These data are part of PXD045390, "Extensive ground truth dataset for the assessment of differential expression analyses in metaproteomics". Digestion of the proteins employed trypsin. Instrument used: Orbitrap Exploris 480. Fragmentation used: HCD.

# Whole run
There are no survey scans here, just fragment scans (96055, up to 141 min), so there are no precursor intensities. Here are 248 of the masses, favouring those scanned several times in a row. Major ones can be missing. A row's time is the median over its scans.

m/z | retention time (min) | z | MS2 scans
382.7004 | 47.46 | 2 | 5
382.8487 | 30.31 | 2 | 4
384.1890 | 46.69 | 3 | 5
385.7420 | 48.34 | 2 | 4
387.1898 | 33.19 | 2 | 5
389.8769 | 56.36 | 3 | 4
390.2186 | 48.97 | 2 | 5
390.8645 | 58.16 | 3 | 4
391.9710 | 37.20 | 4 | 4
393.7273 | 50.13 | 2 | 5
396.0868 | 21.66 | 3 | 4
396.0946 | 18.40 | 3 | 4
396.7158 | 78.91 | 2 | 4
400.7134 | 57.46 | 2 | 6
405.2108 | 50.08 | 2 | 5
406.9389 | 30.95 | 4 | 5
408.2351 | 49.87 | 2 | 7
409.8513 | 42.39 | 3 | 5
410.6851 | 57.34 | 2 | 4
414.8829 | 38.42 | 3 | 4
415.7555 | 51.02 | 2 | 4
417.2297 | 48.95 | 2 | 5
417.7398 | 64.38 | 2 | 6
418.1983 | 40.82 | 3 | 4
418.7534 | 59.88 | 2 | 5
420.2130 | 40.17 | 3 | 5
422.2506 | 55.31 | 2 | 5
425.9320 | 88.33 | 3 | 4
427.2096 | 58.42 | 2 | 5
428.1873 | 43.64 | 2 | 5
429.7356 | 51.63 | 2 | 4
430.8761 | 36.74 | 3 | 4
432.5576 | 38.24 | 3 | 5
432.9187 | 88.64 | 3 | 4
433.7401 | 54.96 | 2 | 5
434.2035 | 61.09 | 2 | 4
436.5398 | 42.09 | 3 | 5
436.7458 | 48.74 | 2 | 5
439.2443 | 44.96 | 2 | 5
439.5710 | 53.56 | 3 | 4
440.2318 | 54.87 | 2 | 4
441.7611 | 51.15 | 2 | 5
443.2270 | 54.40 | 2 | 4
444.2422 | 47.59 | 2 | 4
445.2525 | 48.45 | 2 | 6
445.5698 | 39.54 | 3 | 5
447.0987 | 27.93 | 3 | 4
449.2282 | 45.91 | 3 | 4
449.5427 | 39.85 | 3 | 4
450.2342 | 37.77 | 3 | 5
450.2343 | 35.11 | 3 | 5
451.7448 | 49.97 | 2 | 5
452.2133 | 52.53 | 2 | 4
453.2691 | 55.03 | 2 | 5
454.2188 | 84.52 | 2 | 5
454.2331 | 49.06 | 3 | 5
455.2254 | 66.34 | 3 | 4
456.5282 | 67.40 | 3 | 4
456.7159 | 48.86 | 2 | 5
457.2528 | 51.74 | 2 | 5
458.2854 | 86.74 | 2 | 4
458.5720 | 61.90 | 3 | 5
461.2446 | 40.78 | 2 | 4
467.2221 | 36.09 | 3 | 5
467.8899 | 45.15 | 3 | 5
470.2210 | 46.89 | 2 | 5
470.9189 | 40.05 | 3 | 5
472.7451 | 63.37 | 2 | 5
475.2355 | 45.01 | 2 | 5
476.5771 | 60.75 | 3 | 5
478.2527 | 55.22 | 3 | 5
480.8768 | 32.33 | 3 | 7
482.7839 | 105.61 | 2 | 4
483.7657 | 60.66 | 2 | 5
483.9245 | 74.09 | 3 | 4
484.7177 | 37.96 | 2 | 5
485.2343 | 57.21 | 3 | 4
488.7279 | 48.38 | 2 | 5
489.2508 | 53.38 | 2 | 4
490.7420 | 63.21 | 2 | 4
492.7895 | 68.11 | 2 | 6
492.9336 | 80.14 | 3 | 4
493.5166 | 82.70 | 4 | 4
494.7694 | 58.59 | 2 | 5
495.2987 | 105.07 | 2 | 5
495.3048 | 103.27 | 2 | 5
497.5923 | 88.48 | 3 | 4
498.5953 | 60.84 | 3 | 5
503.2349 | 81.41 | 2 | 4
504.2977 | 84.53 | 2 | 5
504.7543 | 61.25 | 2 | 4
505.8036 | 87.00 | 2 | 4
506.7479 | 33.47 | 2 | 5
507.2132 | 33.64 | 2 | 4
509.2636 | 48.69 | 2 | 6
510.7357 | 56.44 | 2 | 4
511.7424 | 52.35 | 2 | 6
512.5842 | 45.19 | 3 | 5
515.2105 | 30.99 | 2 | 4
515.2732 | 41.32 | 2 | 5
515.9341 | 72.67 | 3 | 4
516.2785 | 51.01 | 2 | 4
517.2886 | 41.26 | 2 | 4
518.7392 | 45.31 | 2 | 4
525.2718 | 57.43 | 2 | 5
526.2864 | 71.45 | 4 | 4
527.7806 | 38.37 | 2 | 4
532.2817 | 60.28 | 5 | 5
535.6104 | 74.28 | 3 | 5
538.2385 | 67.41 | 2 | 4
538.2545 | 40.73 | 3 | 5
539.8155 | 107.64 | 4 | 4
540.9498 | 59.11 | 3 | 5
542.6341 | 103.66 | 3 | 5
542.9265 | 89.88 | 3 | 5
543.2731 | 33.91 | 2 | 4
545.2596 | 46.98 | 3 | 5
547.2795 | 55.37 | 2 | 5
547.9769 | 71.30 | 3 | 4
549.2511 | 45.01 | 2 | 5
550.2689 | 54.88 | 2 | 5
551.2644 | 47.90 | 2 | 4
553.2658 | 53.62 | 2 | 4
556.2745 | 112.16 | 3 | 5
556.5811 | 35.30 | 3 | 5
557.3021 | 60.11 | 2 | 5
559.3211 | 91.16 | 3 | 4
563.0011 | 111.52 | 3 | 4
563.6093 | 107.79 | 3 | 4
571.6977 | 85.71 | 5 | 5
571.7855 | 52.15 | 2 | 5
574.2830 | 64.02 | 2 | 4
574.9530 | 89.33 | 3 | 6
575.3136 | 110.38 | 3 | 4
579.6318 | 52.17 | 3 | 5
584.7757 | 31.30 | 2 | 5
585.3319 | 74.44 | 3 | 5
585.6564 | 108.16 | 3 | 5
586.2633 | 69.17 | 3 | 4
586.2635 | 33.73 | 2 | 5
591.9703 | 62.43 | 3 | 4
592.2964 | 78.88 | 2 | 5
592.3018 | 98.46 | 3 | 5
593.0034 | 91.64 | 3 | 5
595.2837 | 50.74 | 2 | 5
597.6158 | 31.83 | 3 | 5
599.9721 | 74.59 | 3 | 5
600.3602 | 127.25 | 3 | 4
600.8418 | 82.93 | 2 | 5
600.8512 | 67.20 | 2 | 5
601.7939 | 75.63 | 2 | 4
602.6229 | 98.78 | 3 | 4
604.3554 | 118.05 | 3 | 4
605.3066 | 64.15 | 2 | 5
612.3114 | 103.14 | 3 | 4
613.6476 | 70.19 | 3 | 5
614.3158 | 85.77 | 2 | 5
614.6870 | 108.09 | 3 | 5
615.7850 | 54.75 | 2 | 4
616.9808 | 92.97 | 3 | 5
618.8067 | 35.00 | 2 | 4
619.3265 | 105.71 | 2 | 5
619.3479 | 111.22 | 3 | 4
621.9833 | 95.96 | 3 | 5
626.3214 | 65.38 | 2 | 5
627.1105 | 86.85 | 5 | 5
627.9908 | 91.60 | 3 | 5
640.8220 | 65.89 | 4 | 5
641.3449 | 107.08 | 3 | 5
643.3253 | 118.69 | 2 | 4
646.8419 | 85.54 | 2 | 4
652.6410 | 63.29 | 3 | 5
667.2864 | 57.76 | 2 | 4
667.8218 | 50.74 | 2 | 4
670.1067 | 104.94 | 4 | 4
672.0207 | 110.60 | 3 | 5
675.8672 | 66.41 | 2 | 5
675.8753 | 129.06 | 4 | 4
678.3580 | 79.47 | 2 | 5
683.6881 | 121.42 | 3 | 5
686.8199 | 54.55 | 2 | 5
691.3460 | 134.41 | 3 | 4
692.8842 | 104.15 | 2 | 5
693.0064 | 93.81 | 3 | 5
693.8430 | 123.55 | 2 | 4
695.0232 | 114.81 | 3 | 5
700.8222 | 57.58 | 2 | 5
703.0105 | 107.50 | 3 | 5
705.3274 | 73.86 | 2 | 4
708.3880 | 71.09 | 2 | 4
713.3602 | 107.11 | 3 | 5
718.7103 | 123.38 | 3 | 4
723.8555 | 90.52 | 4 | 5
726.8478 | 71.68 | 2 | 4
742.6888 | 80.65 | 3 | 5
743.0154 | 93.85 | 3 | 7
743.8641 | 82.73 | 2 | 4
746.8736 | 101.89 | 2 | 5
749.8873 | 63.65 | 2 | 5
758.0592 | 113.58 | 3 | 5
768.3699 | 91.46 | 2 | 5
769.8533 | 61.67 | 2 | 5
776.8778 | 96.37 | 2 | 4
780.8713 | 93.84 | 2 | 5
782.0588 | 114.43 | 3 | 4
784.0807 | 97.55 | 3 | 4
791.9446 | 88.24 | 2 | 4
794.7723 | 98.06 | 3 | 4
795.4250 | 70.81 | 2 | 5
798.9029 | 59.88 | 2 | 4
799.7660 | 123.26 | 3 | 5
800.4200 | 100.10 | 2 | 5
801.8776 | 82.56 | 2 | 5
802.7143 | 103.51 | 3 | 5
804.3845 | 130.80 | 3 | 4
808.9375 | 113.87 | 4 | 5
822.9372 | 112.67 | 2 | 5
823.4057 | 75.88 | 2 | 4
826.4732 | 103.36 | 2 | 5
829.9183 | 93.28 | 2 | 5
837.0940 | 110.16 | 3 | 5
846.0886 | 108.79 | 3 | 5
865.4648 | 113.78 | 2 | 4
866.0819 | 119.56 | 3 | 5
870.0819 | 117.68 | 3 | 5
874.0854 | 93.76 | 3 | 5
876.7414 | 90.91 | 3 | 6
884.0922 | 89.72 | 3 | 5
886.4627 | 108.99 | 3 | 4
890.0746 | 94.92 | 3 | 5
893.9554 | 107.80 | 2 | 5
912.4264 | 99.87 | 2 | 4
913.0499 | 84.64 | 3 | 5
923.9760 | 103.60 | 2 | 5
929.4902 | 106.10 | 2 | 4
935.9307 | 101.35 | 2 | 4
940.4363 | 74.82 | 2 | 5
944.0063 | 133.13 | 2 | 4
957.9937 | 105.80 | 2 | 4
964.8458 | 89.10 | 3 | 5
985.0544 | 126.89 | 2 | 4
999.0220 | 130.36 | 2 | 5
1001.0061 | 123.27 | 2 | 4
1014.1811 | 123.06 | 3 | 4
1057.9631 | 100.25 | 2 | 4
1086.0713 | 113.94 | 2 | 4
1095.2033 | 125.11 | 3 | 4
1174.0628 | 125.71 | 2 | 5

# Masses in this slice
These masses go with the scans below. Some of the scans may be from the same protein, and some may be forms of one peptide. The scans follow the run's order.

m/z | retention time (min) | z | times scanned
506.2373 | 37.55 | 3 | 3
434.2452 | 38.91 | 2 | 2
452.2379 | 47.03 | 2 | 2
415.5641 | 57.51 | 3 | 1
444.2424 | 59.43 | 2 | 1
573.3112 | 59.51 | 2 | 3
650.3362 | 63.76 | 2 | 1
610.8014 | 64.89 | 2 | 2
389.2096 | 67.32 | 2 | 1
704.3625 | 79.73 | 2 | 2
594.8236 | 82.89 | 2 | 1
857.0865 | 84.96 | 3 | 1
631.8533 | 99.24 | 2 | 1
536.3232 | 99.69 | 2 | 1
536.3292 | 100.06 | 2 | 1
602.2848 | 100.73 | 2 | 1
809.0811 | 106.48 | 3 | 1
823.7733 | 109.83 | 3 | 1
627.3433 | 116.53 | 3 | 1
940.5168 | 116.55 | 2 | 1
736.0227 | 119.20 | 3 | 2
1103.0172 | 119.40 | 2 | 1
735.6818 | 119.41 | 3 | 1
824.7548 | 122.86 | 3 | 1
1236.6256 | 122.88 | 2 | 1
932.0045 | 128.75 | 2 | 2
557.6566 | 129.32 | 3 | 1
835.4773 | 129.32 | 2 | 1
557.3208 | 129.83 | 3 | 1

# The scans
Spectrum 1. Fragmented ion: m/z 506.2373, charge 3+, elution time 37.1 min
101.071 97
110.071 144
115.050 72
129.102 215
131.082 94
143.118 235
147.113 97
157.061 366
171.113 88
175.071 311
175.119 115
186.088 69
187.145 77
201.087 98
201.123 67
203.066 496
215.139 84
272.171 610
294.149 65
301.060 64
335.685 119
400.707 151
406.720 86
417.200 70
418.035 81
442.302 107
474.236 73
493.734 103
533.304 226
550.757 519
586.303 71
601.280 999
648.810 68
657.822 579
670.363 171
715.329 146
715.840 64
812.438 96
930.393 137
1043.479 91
What it could be:
1. SDLTNADNEREPR: 0.99
From: Ribosome maturation factor RimP (rimP, Q1MN36, Rhizobium johnstonii)
Interpreted peaks:
- a2, 175.071
- y1, 175.119
- internal-NA, 186.088
- internal-LT-CO, 187.145
- b2, 203.066
- internal-LT, 215.139
- y2, 272.171
- y6(2+), 400.707
- b4, 417.200
- y8(2+), 493.734
- y9(2+), 550.757
- y10(2+), 601.280
- y11-H2O(2+), 648.810
- y11(2+), 657.822
- y12(2+), 715.329

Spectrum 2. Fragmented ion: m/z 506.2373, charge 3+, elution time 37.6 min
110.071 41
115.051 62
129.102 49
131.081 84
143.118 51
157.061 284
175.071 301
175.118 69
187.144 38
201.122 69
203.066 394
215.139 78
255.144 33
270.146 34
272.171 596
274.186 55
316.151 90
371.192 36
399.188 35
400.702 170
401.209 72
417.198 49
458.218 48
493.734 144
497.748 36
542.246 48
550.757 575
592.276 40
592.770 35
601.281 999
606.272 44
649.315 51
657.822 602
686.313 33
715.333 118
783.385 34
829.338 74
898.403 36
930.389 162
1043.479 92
Same precursor as scan 1 and at about the same time. Shared peaks include that scan's y1, y2, y6(2+), y8(2+), y9(2+), y10(2+), y11(2+) and y12(2+).
What it could be:
1. SDLTNADNEREPR: 0.99
From: Ribosome maturation factor RimP (rimP, Q1MN36, Rhizobium johnstonii)
Interpreted peaks:
- a2, 175.071
- y1, 175.118
- internal-LT-CO, 187.144
- b2, 203.066
- internal-LT, 215.139
- y2-NH3, 255.144
- y2, 272.171
- b3, 316.151
- b4-H2O, 399.188
- y6(2+), 400.702
- y3, 401.209
- b4, 417.198
- y7(2+), 458.218
- y8(2+), 493.734
- y9-NH3(2+), 542.246
- y9(2+), 550.757
- y10-H2O(2+), 592.276
- y10-NH3(2+), 592.770
- y10(2+), 601.281
- y11-NH3(2+), 649.315
- y11(2+), 657.822
- y12(2+), 715.333
- y7-NH3, 898.403

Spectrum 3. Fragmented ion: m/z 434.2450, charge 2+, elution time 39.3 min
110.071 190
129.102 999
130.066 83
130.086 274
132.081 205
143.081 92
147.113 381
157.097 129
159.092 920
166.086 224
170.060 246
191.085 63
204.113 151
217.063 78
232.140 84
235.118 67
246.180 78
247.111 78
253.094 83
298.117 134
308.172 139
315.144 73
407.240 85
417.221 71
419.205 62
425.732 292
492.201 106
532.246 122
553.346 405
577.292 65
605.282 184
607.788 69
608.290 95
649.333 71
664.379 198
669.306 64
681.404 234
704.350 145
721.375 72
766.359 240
What it could be:
1. WQGHLVK: 0.99
From: Ribosome maturation factor RimP (rimP, Q1MN36, Rhizobium johnstonii)
Interpreted peaks:
- immonium H, 110.071
- y1-H2O, 129.102
- y1-NH3, 130.086
- y1, 147.113
- immonium W, 159.092
- y2, 246.180
- b2-NH3, 298.117
- internal-GHL, 308.172
- b2, 315.144
- internal-GHLV, 407.240
- parent-NH3(2+), 425.732
- b4-NH3, 492.201
- y5, 553.346
- b5-NH3, 605.282
- y6-NH3, 664.379
- y6, 681.404
- b6-NH3, 704.350
- b6, 721.375

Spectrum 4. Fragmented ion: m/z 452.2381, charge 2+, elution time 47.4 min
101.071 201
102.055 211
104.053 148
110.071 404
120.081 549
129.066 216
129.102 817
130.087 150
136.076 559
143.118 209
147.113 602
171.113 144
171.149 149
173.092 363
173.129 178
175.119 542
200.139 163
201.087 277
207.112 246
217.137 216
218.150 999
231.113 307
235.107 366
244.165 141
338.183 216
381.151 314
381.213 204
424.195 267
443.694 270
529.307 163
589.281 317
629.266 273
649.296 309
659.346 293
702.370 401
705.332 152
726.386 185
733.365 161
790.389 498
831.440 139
What it could be:
1. IGGM[+15.9949]SPLGR: 0.85
2. IGGSGWQAK: 0.10
The evidence is split between these peptides.
From: Short-chain dehydrogenase/oxidoreductase (RL1957, Q1MHW0, Rhizobium johnstonii)
Interpreted peaks (top candidate):
- immonium M, 104.053
- a2, 143.118
- b2, 171.113
- y1, 175.119
- a3, 200.139
- y5, 529.307
- y8-CH4SO, 726.386
- y7, 733.365
- y8, 790.389

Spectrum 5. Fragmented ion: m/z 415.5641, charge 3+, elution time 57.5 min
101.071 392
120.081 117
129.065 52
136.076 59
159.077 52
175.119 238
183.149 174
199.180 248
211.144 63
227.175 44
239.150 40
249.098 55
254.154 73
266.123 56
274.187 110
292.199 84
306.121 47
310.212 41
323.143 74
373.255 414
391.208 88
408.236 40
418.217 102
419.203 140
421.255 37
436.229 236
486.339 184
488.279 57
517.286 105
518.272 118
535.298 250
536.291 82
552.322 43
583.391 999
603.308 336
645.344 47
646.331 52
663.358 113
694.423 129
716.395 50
What it could be:
1. VRPIDQDFVR: 0.80
From: GntR family transcriptional regulator (RL3863, Q1MCH8, Rhizobium johnstonii), if the peptide is right
Interpreted peaks:
- immonium Q, 101.071
- b2-NH3(2+), 120.081
- y1, 175.119
- b2-NH3, 239.150
- y2, 274.187
- y3, 421.255
- y4-H2O, 518.272
- y4, 536.291
- y5-H2O, 646.331
Probable co-eluting peptide: QHGIVQPIVVR (3+, m/z 415.92): b2 266.123, y3 373.255, b4 436.229, y4 486.339, b5 535.298, y5 583.391, b6 663.358

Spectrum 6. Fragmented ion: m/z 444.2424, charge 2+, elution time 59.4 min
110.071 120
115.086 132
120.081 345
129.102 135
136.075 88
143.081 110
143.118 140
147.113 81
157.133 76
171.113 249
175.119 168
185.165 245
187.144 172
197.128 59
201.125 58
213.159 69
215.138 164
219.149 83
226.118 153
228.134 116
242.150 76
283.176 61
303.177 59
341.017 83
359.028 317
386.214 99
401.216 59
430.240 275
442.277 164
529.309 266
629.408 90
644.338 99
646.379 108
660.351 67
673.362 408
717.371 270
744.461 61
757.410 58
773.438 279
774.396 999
Compared with scan 4, the neutral mass is about 15.99 Da lighter. Shared peaks include scan 4's b2, y1 and y5. Shifted by that mass: that scan's y7 to 717.371, y8 to 774.396.
What it could be:
1. IGGMSPLGR: 0.99
From: Short-chain dehydrogenase/oxidoreductase (RL1957, Q1MHW0, Rhizobium johnstonii)
Interpreted peaks:
- a2, 143.118
- b2, 171.113
- y1, 175.119
- b3, 228.134
- y4, 442.277
- y5, 529.309
- y6, 660.351
- y7, 717.371
- y8, 774.396

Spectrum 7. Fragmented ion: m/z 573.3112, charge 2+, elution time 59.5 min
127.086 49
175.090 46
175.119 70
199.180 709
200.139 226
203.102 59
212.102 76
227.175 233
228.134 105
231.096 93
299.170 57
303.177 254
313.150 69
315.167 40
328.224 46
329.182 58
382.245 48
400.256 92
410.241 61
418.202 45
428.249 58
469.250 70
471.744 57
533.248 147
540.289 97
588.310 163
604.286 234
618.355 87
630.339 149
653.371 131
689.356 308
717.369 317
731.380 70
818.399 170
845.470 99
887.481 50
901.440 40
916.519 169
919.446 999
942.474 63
What it could be:
1. LITETGLDQR: 0.99
From: Ribosome maturation factor RimP (rimP, Q1MN36, Rhizobium johnstonii)
Interpreted peaks:
- y1, 175.119
- a2, 199.180
- internal-TE-CO, 203.102
- b2, 227.175
- internal-TE, 231.096
- y2, 303.177
- b3, 328.224
- y3, 418.202
- y5, 588.310
- y6, 689.356
- y7, 818.399
- y8-H2O, 901.440
- y8, 919.446
Probable co-eluting peptide: VGTGIIAGGPM[+15.9949]R (2+, m/z 572.81): b4 315.167, b5 428.249, y5 533.248, y6 604.286, y7 717.369, y9 887.481

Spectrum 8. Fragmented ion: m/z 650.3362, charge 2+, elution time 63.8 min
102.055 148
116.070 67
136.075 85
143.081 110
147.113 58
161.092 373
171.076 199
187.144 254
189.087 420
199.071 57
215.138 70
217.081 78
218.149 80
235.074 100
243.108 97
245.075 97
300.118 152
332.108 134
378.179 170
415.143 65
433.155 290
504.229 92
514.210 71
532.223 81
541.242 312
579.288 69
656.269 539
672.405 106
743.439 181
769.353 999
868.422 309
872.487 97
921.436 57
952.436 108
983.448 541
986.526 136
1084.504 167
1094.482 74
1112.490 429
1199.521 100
What it could be:
1. AGNANEAAELIAR: 0.90
From: GntR family transcriptional regulator (RL3863, Q1MCH8, Rhizobium johnstonii)
Interpreted peaks:
- immonium E, 102.055
- b3, 243.108
- y6, 672.405
- y7, 743.439
- y8, 872.487
- y9, 986.526
Probable co-eluting peptide: TSEDVLDYC[+57.0215]AK (2+, m/z 650.79): y1 147.113, b2 189.087, y2 218.149, y3 378.179, b4 433.155, b5 532.223, y4 541.242, y5 656.269, y6 769.353, y7 868.422, y8 983.448, y9 1112.490, y10 1199.521

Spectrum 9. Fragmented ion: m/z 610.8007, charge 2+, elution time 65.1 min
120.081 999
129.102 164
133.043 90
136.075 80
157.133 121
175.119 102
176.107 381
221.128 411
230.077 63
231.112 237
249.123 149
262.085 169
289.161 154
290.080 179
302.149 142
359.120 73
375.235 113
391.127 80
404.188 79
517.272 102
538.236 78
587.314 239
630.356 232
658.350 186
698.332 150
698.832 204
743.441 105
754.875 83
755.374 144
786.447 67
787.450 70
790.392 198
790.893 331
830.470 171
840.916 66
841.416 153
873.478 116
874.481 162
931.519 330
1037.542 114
What it could be:
1. C[+57.0215]ETSILIDNR: 0.99
From: Ribosome maturation factor RimP (rimP, Q1MN36, Rhizobium johnstonii)
Interpreted peaks:
- a1, 133.043
- y1, 175.119
- a2, 262.085
- y2, 289.161
- b2, 290.080
- b3, 391.127
- y3, 404.188
- y4, 517.272
- y5, 630.356
- y6, 743.441
- y7, 830.470
- y8, 931.519
Probable co-eluting peptide: FTAINDEYSKAPDVTR (3+, m/z 609.63): b2 249.123, y3 375.235, y5 587.314, y6 658.350, y7 786.447, y8 873.478

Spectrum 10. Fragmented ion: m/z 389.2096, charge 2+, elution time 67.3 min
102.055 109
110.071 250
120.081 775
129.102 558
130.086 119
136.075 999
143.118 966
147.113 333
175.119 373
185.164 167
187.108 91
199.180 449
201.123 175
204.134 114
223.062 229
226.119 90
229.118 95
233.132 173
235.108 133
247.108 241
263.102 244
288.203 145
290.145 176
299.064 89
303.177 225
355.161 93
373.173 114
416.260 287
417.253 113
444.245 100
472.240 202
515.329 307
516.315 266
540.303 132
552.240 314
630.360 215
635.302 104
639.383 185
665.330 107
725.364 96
What it could be: unassigned

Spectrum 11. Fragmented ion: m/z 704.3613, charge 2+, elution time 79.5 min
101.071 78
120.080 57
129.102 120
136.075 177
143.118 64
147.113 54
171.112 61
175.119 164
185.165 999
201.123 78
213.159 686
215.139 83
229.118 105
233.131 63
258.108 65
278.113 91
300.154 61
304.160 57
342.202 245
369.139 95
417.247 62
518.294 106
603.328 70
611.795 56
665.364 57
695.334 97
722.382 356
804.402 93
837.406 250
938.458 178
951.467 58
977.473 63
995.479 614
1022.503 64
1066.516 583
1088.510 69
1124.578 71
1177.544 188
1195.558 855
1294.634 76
What it could be:
1. IVEAGTDGFTLER: 0.99
From: Ribosome maturation factor RimP (rimP, Q1MN36, Rhizobium johnstonii)
Interpreted peaks:
- immonium F, 120.080
- y1, 175.119
- a2, 185.165
- internal-VE-CO, 201.123
- b2, 213.159
- internal-TL, 215.139
- internal-VE, 229.118
- internal-EAG, 258.108
- internal-VEA, 300.154
- y2, 304.160
- b3, 342.202
- y3, 417.247
- y4, 518.294
- y5, 665.364
- y6, 722.382
- y7, 837.406
- y8, 938.458
- y9-H2O, 977.473
- y9, 995.479
- y10, 1066.516
- y11-H2O, 1177.544
- y11, 1195.558
- y12, 1294.634

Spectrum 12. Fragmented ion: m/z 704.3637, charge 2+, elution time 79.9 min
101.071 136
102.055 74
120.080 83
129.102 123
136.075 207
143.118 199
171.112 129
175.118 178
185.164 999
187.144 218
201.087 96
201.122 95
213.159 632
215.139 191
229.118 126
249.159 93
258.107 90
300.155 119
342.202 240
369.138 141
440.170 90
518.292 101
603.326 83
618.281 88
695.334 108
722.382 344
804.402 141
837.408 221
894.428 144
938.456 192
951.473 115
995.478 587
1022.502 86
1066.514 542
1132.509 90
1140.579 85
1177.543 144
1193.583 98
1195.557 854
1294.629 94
Same precursor as scan 11 and at about the same time. The peaks in common include scan 11's y4, y6, y7, y8, y9, y10, y11 and y12.
What it could be:
1. IVEAGTDGFTLER: 0.90
From: Ribosome maturation factor RimP (rimP, Q1MN36, Rhizobium johnstonii)
Interpreted peaks:
- immonium E, 102.055
- immonium F, 120.080
- y1, 175.118
- a2, 185.164
- internal-TL-CO, 187.144
- internal-EA, 201.087
- internal-VE-CO, 201.122
- b2, 213.159
- internal-TL, 215.139
- internal-VE, 229.118
- internal-EAG, 258.107
- internal-VEA, 300.155
- b3, 342.202
- y4, 518.292
- y6, 722.382
- y7, 837.408
- y8, 938.456
- y9, 995.478
- y10, 1066.514
- y11-H2O, 1177.543
- y11, 1195.557
- y12, 1294.629

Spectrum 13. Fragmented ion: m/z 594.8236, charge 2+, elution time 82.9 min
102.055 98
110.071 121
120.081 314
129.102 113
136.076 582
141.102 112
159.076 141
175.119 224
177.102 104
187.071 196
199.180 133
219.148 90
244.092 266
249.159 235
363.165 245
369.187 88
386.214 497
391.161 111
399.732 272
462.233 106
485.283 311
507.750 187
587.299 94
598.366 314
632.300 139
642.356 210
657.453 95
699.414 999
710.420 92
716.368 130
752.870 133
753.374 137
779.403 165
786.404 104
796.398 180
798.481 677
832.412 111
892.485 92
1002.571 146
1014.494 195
What it could be:
1. GEGFVTLVPNR: 0.99
From: GntR family transcriptional regulator (RL3863, Q1MCH8, Rhizobium johnstonii)
Interpreted peaks:
- immonium E, 102.055
- immonium F, 120.081
- a2, 159.076
- y1, 175.119
- b2, 187.071
- b3, 244.092
- a4, 363.165
- y3-NH3, 369.187
- y3, 386.214
- b4, 391.161
- y4, 485.283
- y5, 598.366
- y6, 699.414
- y7, 798.481
- y9, 1002.571

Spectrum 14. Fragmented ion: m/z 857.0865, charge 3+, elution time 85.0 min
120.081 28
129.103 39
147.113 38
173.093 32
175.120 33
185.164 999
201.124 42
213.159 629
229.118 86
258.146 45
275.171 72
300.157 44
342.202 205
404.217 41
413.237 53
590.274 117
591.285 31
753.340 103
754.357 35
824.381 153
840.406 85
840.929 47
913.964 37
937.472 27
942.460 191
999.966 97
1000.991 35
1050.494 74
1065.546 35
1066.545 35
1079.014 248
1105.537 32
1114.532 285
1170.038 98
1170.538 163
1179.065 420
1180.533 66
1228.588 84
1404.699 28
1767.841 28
What it could be:
1. IVEAGTDGFTLERDQIAYGEEQK: 0.99
From: Ribosome maturation factor RimP (rimP, Q1MN36, Rhizobium johnstonii)
Interpreted peaks:
- immonium F, 120.081
- y1-H2O, 129.103
- y1, 147.113
- a2, 185.164
- internal-VE-CO, 201.124
- b2, 213.159
- internal-VE, 229.118
- y2-NH3, 258.146
- y2, 275.171
- internal-VEA, 300.157
- b3, 342.202
- y3, 404.217
- b4, 413.237
- y5, 590.274
- y6, 753.340
- y7, 824.381
- y14(2+), 840.406
- y15(2+), 913.964
- y8, 937.472
- y16(2+), 942.460
- y17(2+), 999.966
- y18(2+), 1050.494
- y19(2+), 1079.014
- y20-H2O(2+), 1105.537
- y20(2+), 1114.532
- y21-H2O(2+), 1170.038
- y21-NH3(2+), 1170.538
- y21(2+), 1179.065
- y10, 1180.533
- y22(2+), 1228.588

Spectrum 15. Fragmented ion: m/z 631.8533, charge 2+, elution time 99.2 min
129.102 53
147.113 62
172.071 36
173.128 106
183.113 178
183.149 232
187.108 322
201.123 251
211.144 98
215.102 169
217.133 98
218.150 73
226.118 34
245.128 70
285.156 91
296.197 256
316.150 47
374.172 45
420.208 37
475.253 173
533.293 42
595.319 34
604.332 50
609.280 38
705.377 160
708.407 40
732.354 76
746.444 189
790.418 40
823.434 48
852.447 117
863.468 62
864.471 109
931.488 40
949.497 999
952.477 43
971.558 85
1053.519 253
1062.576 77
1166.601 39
What it could be:
1. VTIPFTALSDAK: 0.99
From: Ribosome maturation factor RimP (rimP, Q1MN36, Rhizobium johnstonii)
Interpreted peaks:
- y1-H2O, 129.102
- y1, 147.113
- a2, 173.128
- b2-H2O, 183.113
- internal-IP-CO, 183.149
- b2, 201.123
- internal-IP, 211.144
- internal-PF-CO, 217.133
- y2, 218.150
- internal-PF, 245.128
- b3-H2O, 296.197
- y3-NH3, 316.150
- y4, 420.208
- y9(2+), 475.253
- y5, 533.293
- y6, 604.332
- y7, 705.377
- y8, 852.447
- y9-H2O, 931.488
- y9, 949.497
- y10, 1062.576

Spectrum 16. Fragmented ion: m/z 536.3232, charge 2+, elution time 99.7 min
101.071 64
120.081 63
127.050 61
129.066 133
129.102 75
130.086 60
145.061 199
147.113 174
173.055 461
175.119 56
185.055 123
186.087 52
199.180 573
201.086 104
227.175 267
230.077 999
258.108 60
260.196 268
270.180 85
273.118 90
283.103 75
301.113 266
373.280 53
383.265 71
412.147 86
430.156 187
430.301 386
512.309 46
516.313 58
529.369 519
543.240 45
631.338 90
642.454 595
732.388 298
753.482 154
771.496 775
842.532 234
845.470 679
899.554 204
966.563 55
What it could be:
1. LILTDDLIR: 0.99
From: Ribosome maturation factor RimP (rimP, Q1MN36, Rhizobium johnstonii)
Interpreted peaks:
- y1, 175.119
- a2, 199.180
- b2, 227.175
- y4, 516.313
- y5, 631.338
- y6, 732.388
- y7, 845.470
Probable co-eluting peptide: DGGAEIVGLLK (2+, m/z 536.30): y1 147.113, b2 173.055, b3 230.077, y2 260.196, b4 301.113, y3 373.280, b5 430.156, y4 430.301, y5 529.369, b6 543.240, y6 642.454, y7 771.496, y8 842.532, y9 899.554

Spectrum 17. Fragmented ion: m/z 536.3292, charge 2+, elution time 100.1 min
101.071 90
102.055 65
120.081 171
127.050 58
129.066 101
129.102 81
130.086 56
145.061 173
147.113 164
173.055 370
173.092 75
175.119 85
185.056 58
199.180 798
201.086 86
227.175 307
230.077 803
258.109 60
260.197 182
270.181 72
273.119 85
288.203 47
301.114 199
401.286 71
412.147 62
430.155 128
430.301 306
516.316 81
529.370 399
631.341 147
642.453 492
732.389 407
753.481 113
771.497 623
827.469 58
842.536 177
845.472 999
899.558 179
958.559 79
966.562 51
Same precursor as scan 16 and at about the same time. The peaks in common include that scan's b2, y1, y4, y5, y6 and y7.
What it could be:
1. LILTDDLIR: 0.90
From: Ribosome maturation factor RimP (rimP, Q1MN36, Rhizobium johnstonii)
Interpreted peaks:
- y1, 175.119
- a2, 199.180
- b2, 227.175
- y2, 288.203
- y3, 401.286
- y4, 516.316
- y5, 631.341
- y6, 732.389
- y7-H2O, 827.469
- y7, 845.472
- y8, 958.559
Probable co-eluting peptide: DGGAEIVGLLK (2+, m/z 536.30): y1 147.113, b2 173.055, b3 230.077, y2 260.197, b4 301.114, b5 430.155, y4 430.301, y5 529.370, y6 642.453, y7 771.497, y8 842.536, y9 899.558

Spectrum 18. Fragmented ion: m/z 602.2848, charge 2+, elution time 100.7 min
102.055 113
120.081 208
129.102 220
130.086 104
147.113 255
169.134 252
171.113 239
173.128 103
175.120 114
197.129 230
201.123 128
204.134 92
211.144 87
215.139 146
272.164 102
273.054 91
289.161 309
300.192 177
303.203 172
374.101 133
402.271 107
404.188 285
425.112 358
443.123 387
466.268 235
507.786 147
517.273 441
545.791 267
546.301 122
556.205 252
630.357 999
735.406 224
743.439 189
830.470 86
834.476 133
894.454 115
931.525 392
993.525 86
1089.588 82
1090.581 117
Against scan 9, the neutral mass is about 17.03 Da lighter. Shared peaks include scan 9's y1, y2, y3, y4, y5, y6, y7 and y8. Moved by the same mass: that scan's b2 to 273.054, b3 to 374.101.
What it could be:
1. C[+39.9949]ETSILIDNR: 0.75
From: Ribosome maturation factor RimP (rimP, Q1MN36, Rhizobium johnstonii), if the peptide is right
Interpreted peaks:
- immonium E, 102.055
- internal-SI-CO, 173.128
- y1, 175.120
- internal-SI, 201.123
- b2, 273.054
- y2, 289.161
- b3, 374.101
- y3, 404.188
- b4-H2O, 443.123
- y8(2+), 466.268
- y4, 517.273
- b5-H2O, 556.205
- y5, 630.357
- y6, 743.439
- y7, 830.470
- y8, 931.525

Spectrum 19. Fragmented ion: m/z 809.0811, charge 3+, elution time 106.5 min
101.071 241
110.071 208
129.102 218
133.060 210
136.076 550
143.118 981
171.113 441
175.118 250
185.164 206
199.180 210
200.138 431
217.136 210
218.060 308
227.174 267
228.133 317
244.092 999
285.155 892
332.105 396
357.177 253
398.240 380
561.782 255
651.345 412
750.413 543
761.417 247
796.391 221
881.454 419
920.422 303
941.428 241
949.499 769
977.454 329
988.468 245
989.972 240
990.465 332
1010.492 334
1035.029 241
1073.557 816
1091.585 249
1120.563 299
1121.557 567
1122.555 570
What it could be:
1. DQIAYGEEQKVTIPFTALSDAK at M+1: 0.50
2. DQIAYGEEQ[+0.9840]KVTIPFTALSDAK: 0.10
The extra dalton could be deamidation or an isotope peak.
From: Ribosome maturation factor RimP (rimP, Q1MN36, Rhizobium johnstonii), if the peptide is right
Interpreted peaks (top candidate):
- immonium Q, 101.071
- y1-H2O, 129.102
- immonium Y, 136.076
- y2-H2O, 200.138
- b2, 244.092
- b3, 357.177
- y9, 949.499

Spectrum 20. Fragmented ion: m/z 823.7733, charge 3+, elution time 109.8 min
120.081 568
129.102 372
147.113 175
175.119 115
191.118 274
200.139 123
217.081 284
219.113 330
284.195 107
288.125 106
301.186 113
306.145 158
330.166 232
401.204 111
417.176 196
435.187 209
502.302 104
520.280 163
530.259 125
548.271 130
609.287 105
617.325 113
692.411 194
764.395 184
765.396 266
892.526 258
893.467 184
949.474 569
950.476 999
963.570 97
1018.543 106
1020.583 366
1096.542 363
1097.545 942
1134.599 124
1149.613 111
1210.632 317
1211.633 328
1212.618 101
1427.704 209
What it could be:
1. AKPPEGIDPIGASSEGASLYQLIR: 0.90
From: GntR family transcriptional regulator (RL3863, Q1MCH8, Rhizobium johnstonii)
Interpreted peaks:
- y1, 175.119
- b2, 200.139
- b13(2+), 617.325
- y5, 692.411
- y7, 892.526
- y8, 963.570
- b10, 1018.543
- y9, 1020.583
- y10, 1149.613
Probable co-eluting peptide: FASELFGQFDQNLK (2+, m/z 822.41): y1 147.113, b2 219.113, b3 306.145, b4 435.187, y4 502.302, b5 548.271, y6 764.395, y8 949.474, y9 1096.542

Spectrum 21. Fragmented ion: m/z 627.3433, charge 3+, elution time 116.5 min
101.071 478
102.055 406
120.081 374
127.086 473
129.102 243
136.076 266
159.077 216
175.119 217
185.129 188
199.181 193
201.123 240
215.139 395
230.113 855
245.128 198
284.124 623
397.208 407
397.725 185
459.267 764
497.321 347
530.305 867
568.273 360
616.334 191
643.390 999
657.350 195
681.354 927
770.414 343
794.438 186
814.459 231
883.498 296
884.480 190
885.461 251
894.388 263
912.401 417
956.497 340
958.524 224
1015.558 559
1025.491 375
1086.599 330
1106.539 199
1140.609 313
What it could be:
1. QAEPAAILAGDSLLAGNLR: 0.90
2. QAEPAAILAGDSLLAGNIR: 0.05
Leucine and isoleucine cannot be told apart here.
From: Lipopolysaccharide core galacturonosyltransferase RgtB (rgtB, Q1MJ97, Rhizobium johnstonii)
Interpreted peaks (top candidate):
- a1, 101.071
- immonium E, 102.055
- y1, 175.119
- internal-AI, 185.129
- internal-SL, 201.123
- y4, 459.267
- y5, 530.305
- b6, 568.273
- y6, 643.390
- b7, 681.354
- b8, 794.438
- y9, 958.524
- y10, 1015.558
- y11, 1086.599
- b12-H2O, 1106.539

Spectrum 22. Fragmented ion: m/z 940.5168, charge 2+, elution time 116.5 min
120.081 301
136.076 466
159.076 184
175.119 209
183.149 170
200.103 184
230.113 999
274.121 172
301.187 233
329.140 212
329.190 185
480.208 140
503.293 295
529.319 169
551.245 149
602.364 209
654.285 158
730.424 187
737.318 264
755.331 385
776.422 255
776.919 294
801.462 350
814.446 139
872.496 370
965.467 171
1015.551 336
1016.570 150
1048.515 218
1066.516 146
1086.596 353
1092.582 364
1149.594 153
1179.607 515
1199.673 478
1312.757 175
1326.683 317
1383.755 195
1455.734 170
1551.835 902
Same neutral mass as scan 21, at another charge and at about the same time. The peaks in common include scan 21's y1, y10 and y11.
What it could be:
1. QAEPAAILAGDSLLAGNLR: 0.80
2. QAEPAAILAGDSLLAGNIR: 0.05
Leucine and isoleucine cannot be told apart here.
From: Lipopolysaccharide core galacturonosyltransferase RgtB (rgtB, Q1MJ97, Rhizobium johnstonii)
Interpreted peaks (top candidate):
- y1, 175.119
- b2, 200.103
- b5-NH3, 480.208
- b6-NH3, 551.245
- b8-H2O, 776.422
- y10, 1015.551
- y11, 1086.596
- y12, 1199.673
- y13, 1312.757
Probable co-eluting peptide: THTQDATPLTLGQEFSGYAAQVGSAIR (3+, m/z 940.47): y5 503.293, y6 602.364, b6 654.285, y7 730.424, b7 755.331, y8 801.462, y9 872.496, b9 965.467, b10 1066.516, y11 1092.582, y12 1179.607, y13 1326.683

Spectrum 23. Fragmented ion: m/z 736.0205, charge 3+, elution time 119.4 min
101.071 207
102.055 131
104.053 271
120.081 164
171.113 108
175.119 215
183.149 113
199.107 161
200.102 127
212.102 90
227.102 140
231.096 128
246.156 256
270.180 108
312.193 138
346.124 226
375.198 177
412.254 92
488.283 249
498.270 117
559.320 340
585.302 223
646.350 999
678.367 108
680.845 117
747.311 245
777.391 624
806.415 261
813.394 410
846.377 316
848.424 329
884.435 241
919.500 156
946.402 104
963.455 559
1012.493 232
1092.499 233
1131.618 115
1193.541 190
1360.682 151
What it could be:
1. TPIWSPMAQTEDAMSALEAR at M+1: 0.99
From: Short-chain dehydrogenase/oxidoreductase (RL1957, Q1MHW0, Rhizobium johnstonii)
Interpreted peaks:
- immonium Q, 101.071
- immonium E, 102.055
- immonium M, 104.053
- a2, 171.113
- y1, 175.119
- b2, 199.107
- internal-AQ, 200.102
- internal-TE, 231.096
- y2, 246.156
- b3, 312.193
- internal-TED, 346.124
- y3, 375.198
- y4, 488.283
- b4, 498.270
- y5, 559.320
- b5, 585.302
- y6, 646.350
- y7, 777.391
- b7, 813.394
- y8, 848.424
- b8, 884.435
- y9, 963.455
- b9, 1012.493
- y10, 1092.499
- y11, 1193.541

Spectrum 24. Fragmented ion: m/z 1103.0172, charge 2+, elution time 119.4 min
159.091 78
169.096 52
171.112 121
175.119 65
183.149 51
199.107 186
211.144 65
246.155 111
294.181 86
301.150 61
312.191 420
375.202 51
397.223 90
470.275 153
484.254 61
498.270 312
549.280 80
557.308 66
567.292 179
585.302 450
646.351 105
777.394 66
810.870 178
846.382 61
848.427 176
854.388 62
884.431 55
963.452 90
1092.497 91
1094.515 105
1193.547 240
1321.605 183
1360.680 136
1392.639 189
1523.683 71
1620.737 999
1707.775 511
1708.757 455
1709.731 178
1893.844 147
What it could be:
1. TPIWSPMAQTEDAMSALEAR: 0.99
From: Short-chain dehydrogenase/oxidoreductase (RL1957, Q1MHW0, Rhizobium johnstonii)
Interpreted peaks:
- immonium W, 159.091
- a2, 171.112
- y1, 175.119
- internal-PI-CO, 183.149
- b2, 199.107
- internal-PI, 211.144
- y2, 246.155
- b3-H2O, 294.181
- internal-AQT, 301.150
- b3, 312.191
- y3, 375.202
- internal-PIW, 397.223
- y4-H2O, 470.275
- internal-PIWS, 484.254
- b4, 498.270
- a5, 557.308
- b5-H2O, 567.292
- b5, 585.302
- y6, 646.351
- y7, 777.394
- y15(2+), 810.870
- y8, 848.427
- y16(2+), 854.388
- b8, 884.431
- y9, 963.452
- y10, 1092.497
- y11, 1193.547
- y12, 1321.605
- y13, 1392.639
- y14, 1523.683
- y15, 1620.737
- y16, 1707.775
- y17, 1893.844

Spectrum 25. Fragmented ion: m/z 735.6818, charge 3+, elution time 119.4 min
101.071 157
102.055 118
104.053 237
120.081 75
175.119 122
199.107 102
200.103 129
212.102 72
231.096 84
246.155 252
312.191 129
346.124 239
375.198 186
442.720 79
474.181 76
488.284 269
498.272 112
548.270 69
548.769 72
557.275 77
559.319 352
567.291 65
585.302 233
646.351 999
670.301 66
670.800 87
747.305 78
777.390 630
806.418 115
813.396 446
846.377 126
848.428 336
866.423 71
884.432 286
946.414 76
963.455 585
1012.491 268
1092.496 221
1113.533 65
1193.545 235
Same neutral mass as scan 24, in a different charge state and at about the same time. Shared peaks include that scan's y2, y3, y6, y7, y8, y9, y10 and y11.
What it could be:
1. TPIWSPMAQTEDAMSALEAR: 0.99
From: Short-chain dehydrogenase/oxidoreductase (RL1957, Q1MHW0, Rhizobium johnstonii)
Interpreted peaks:
- immonium Q, 101.071
- immonium E, 102.055
- immonium M, 104.053
- y1, 175.119
- b2, 199.107
- internal-AQ, 200.103
- internal-TE, 231.096
- y2, 246.155
- b3, 312.191
- internal-TED, 346.124
- y3, 375.198
- internal-QTED, 474.181
- y4, 488.284
- b4, 498.272
- y5, 559.319
- b5-H2O, 567.291
- b5, 585.302
- y6, 646.351
- y7, 777.390
- b7, 813.396
- y8, 848.428
- b8-H2O, 866.423
- b8, 884.432
- y9, 963.455
- b9, 1012.491
- y10, 1092.496
- b10, 1113.533
- y11, 1193.545

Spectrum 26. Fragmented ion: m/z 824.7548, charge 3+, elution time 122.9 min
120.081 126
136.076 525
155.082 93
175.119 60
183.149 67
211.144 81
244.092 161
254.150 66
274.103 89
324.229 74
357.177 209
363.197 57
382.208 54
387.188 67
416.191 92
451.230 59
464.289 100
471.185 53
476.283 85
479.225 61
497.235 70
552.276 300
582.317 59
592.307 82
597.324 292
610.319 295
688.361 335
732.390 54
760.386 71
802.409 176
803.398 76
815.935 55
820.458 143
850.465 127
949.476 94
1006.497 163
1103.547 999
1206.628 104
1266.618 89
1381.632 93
What it could be:
1. QDIPGVPILSADYPGFNPDLTSR: 0.99
From: Lipopolysaccharide core galacturonosyltransferase RgtB (rgtB, Q1MJ97, Rhizobium johnstonii)
Interpreted peaks:
- immonium F, 120.081
- immonium Y, 136.076
- internal-PG, 155.082
- y1, 175.119
- internal-IP-CO, 183.149
- internal-IP, 211.144
- b2, 244.092
- internal-PGV, 254.150
- internal-SAD, 274.103
- internal-PIL, 324.229
- b3, 357.177
- y3, 363.197
- internal-LSAD, 387.188
- internal-PGFN, 416.191
- internal-PGVPI, 464.289
- y4, 476.283
- y10(2+), 552.276
- b6-H2O, 592.307
- internal-PILSAD, 597.324
- b6, 610.319
- y6, 688.361
- y7, 802.409
- b8, 820.458
- y8, 949.476
- y9, 1006.497
- y10, 1103.547
- b12, 1206.628
- y11, 1266.618
- y12, 1381.632

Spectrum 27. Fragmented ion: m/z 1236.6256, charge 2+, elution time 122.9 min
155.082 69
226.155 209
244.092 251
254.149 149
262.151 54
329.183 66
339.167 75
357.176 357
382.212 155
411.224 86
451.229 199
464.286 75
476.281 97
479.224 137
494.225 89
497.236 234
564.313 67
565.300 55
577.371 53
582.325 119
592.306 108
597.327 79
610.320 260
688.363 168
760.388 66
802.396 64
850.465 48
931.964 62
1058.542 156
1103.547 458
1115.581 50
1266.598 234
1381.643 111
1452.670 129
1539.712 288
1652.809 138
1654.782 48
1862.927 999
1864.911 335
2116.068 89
Same neutral mass as scan 26, at another charge and at about the same time. Shared peaks include scan 26's b3, b6, y4, y6, y7, y10, y11 and y12.
What it could be:
1. QDIPGVPILSADYPGFNPDLTSR: 0.99
From: Lipopolysaccharide core galacturonosyltransferase RgtB (rgtB, Q1MJ97, Rhizobium johnstonii)
Interpreted peaks:
- internal-PG, 155.082
- b2, 244.092
- internal-PGV, 254.149
- y2, 262.151
- a3, 329.183
- b3-H2O, 339.167
- b3, 357.176
- internal-PGVPI, 464.286
- y4, 476.281
- b5-NH3, 494.225
- internal-PGVPIL, 577.371
- a6, 582.325
- b6-H2O, 592.306
- internal-PILSAD, 597.327
- b6, 610.320
- y6, 688.363
- y7, 802.396
- y17(2+), 931.964
- y20(2+), 1058.542
- y10, 1103.547
- y11, 1266.598
- y12, 1381.643
- y13, 1452.670
- y14, 1539.712
- y15, 1652.809
- y17, 1862.927
- b18-NH3, 1864.911
- y20, 2116.068

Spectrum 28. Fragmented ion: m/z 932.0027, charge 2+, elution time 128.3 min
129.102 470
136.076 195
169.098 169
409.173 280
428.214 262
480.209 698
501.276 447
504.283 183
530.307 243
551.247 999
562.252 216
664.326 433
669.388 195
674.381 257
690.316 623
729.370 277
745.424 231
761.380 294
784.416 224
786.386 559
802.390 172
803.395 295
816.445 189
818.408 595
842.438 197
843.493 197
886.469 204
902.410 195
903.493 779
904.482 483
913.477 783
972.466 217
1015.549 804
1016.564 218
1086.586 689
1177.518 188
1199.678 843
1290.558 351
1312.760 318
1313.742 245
Against scan 21, the neutral mass is about 17.02 Da lighter. Recurring here: that scan's y5, y10 and y11. Moved by the same mass: scan 21's b6 to 551.247, b7 to 664.326.
What it could be:
1. [-17.0265]-QAEPAAILAGDSLLAGNLR: 0.80
2. [-17.0265]-QAEPAAILAGDSLLAGNIR: 0.05
Leucine and isoleucine cannot be told apart here.
From: Lipopolysaccharide core galacturonosyltransferase RgtB (rgtB, Q1MJ97, Rhizobium johnstonii)
Interpreted peaks (top candidate):
- b4, 409.173
- b5, 480.209
- y5, 530.307
- b6, 551.247
- b7, 664.326
- y8, 843.493
- y10, 1015.549
- y11, 1086.586
- y12, 1199.678
- y13, 1312.760

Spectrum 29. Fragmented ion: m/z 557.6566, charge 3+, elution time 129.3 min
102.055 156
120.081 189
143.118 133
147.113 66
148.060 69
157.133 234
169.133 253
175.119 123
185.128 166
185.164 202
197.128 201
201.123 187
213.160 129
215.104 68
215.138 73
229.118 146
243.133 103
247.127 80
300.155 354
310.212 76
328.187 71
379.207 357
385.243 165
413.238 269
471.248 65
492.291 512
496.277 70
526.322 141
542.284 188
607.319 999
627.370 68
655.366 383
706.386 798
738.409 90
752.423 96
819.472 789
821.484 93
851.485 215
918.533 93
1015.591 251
What it could be:
1. LADIIEPVLVDLGFR at M+1: 0.99
From: Ribosome maturation factor RimP (rimP, Q1MN36, Rhizobium johnstonii)
Interpreted peaks:
- immonium E, 102.055
- immonium F, 120.081
- a2, 157.133
- internal-PV-CO, 169.133
- y1, 175.119
- b2, 185.128
- internal-VL-CO, 185.164
- internal-PV, 197.128
- internal-DI-CO, 201.123
- internal-VL, 213.160
- internal-VD, 215.104
- internal-IE-CO, 215.138
- internal-DI, 229.118
- internal-IE, 243.133
- b3, 300.155
- internal-PVL, 310.212
- internal-LVD, 328.187
- y3, 379.207
- a4, 385.243
- b4, 413.238
- y4, 492.291
- b5, 526.322
- y5, 607.319
- a6, 627.370
- b6, 655.366
- y6, 706.386
- b7, 752.423
- y7, 819.472
- b8, 851.485
- y8, 918.533
- y9, 1015.591

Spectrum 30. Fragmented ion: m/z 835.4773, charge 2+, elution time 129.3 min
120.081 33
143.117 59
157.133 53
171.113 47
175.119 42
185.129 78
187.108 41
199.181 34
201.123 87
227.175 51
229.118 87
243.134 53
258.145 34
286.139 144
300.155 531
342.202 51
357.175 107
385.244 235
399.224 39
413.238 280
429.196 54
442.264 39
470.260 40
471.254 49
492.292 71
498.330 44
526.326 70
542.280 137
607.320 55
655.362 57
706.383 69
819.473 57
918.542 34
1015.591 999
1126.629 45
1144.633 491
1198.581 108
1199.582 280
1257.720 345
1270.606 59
What it could be:
1. LADIIEPVLVDLGFR: 0.99
From: Ribosome maturation factor RimP (rimP, Q1MN36, Rhizobium johnstonii)
Interpreted peaks:
- immonium F, 120.081
- a2, 157.133
- y1, 175.119
- b2, 185.129
- internal-II-CO, 199.181
- internal-DI-CO, 201.123
- internal-II, 227.175
- internal-DI, 229.118
- internal-IE, 243.134
- b3, 300.155
- internal-DII, 342.202
- a4, 385.244
- b4, 413.238
- y4, 492.292
- a5, 498.330
- b5, 526.326
- y5, 607.320
- b6, 655.362
- y6, 706.383
- y7, 819.473
- y8, 918.542
- y9, 1015.591
- y10-H2O, 1126.629
- y10, 1144.633
- y11, 1257.720
Probable co-eluting peptide: GIDLAPFFELMADTK (2+, m/z 834.42): b2 171.113, b3 286.139, b4 399.224, b5 470.260, y10 1198.581

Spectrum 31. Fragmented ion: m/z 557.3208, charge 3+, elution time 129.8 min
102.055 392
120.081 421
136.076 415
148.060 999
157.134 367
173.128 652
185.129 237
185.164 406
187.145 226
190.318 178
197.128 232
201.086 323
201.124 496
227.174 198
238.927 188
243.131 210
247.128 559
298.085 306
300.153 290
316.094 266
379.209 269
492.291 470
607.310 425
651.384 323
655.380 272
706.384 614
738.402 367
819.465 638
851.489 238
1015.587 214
The same neutral mass as scan 30, at another charge. Shared peaks include scan 30's b2, b3, y4, y5, y6, y7 and y9.
What it could be:
1. LADIIEPVLVDLGFR: 0.99
From: Ribosome maturation factor RimP (rimP, Q1MN36, Rhizobium johnstonii)
Interpreted peaks:
- immonium E, 102.055
- immonium F, 120.081
- a2, 157.134
- b2, 185.129
- b3, 300.153
- y3, 379.209
- y4, 492.291
- y5, 607.310
- y6, 706.384
- y7, 819.465
- b8, 851.489
- y9, 1015.587

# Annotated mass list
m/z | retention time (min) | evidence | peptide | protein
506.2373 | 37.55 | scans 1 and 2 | SDLTNADNEREPR | rimP
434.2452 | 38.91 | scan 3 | WQGHLVK | rimP
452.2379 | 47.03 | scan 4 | IGGM[+15.9949]SPLGR | Short-chain dehydrogenase/oxidoreductase (Q1MHW0)
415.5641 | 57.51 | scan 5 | VRPIDQDFVR (uncertain) | GntR family transcriptional regulator (Q1MCH8), if the peptide is right
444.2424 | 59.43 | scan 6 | IGGMSPLGR | Short-chain dehydrogenase/oxidoreductase (Q1MHW0)
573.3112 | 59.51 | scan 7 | LITETGLDQR | rimP
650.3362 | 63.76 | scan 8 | AGNANEAAELIAR | GntR family transcriptional regulator (Q1MCH8)
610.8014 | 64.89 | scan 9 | C[+57.0215]ETSILIDNR | rimP
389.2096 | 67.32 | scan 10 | unassigned | -
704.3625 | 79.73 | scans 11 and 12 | IVEAGTDGFTLER | rimP
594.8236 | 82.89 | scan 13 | GEGFVTLVPNR | GntR family transcriptional regulator (Q1MCH8)
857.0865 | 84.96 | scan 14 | IVEAGTDGFTLERDQIAYGEEQK | rimP
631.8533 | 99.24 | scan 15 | VTIPFTALSDAK | rimP
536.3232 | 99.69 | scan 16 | LILTDDLIR | rimP
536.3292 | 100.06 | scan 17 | LILTDDLIR | rimP
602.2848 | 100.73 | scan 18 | C[+39.9949]ETSILIDNR (uncertain) | rimP, if the peptide is right
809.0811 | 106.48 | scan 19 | DQIAYGEEQKVTIPFTALSDAK at M+1 (uncertain) | rimP, if the peptide is right
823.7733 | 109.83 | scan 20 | AKPPEGIDPIGASSEGASLYQLIR | GntR family transcriptional regulator (Q1MCH8)
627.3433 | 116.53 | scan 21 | QAEPAAILAGDSLLAGNLR | rgtB
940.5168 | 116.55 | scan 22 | QAEPAAILAGDSLLAGNLR (I or L uncertain) | rgtB
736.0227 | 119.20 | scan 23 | TPIWSPMAQTEDAMSALEAR at M+1 | Short-chain dehydrogenase/oxidoreductase (Q1MHW0)
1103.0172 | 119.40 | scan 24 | TPIWSPMAQTEDAMSALEAR | Short-chain dehydrogenase/oxidoreductase (Q1MHW0)
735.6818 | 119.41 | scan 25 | TPIWSPMAQTEDAMSALEAR | Short-chain dehydrogenase/oxidoreductase (Q1MHW0)
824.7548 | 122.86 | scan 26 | QDIPGVPILSADYPGFNPDLTSR | rgtB
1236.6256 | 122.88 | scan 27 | QDIPGVPILSADYPGFNPDLTSR | rgtB
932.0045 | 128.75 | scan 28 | [-17.0265]-QAEPAAILAGDSLLAGNLR (I or L uncertain) | rgtB
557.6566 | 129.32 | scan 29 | LADIIEPVLVDLGFR at M+1 | rimP
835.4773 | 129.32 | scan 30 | LADIIEPVLVDLGFR | rimP
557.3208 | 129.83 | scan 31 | LADIIEPVLVDLGFR | rimP

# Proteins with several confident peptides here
- Scans 1, 2, 3, 7, 9, 11, 12, 14, 15, 16, 17, 29, 30 and 31: 9 peptides of Ribosome maturation factor RimP (rimP, Q1MN36, Rhizobium johnstonii). These scans cover residues 2-39, 112-128 and 135-178 of its 201 residues. Scans 18 and 19 may belong here too.
- Scans 4, 6, 23, 24 and 25: 2 peptides of Short-chain dehydrogenase/oxidoreductase (RL1957, Q1MHW0, Rhizobium johnstonii). These scans cover residues 184-212 of its 258 residues.
- Scans 8, 13 and 20: 3 peptides of GntR family transcriptional regulator (RL3863, Q1MCH8, Rhizobium johnstonii). These scans cover residues 9-32, 71-81 and 202-214 of its 236 residues. Scan 5 may belong here too.
- Scans 21, 22, 26, 27 and 28: 2 peptides of Lipopolysaccharide core galacturonosyltransferase RgtB (rgtB, Q1MJ97, Rhizobium johnstonii). These scans cover residues 390-431 of its 494 residues.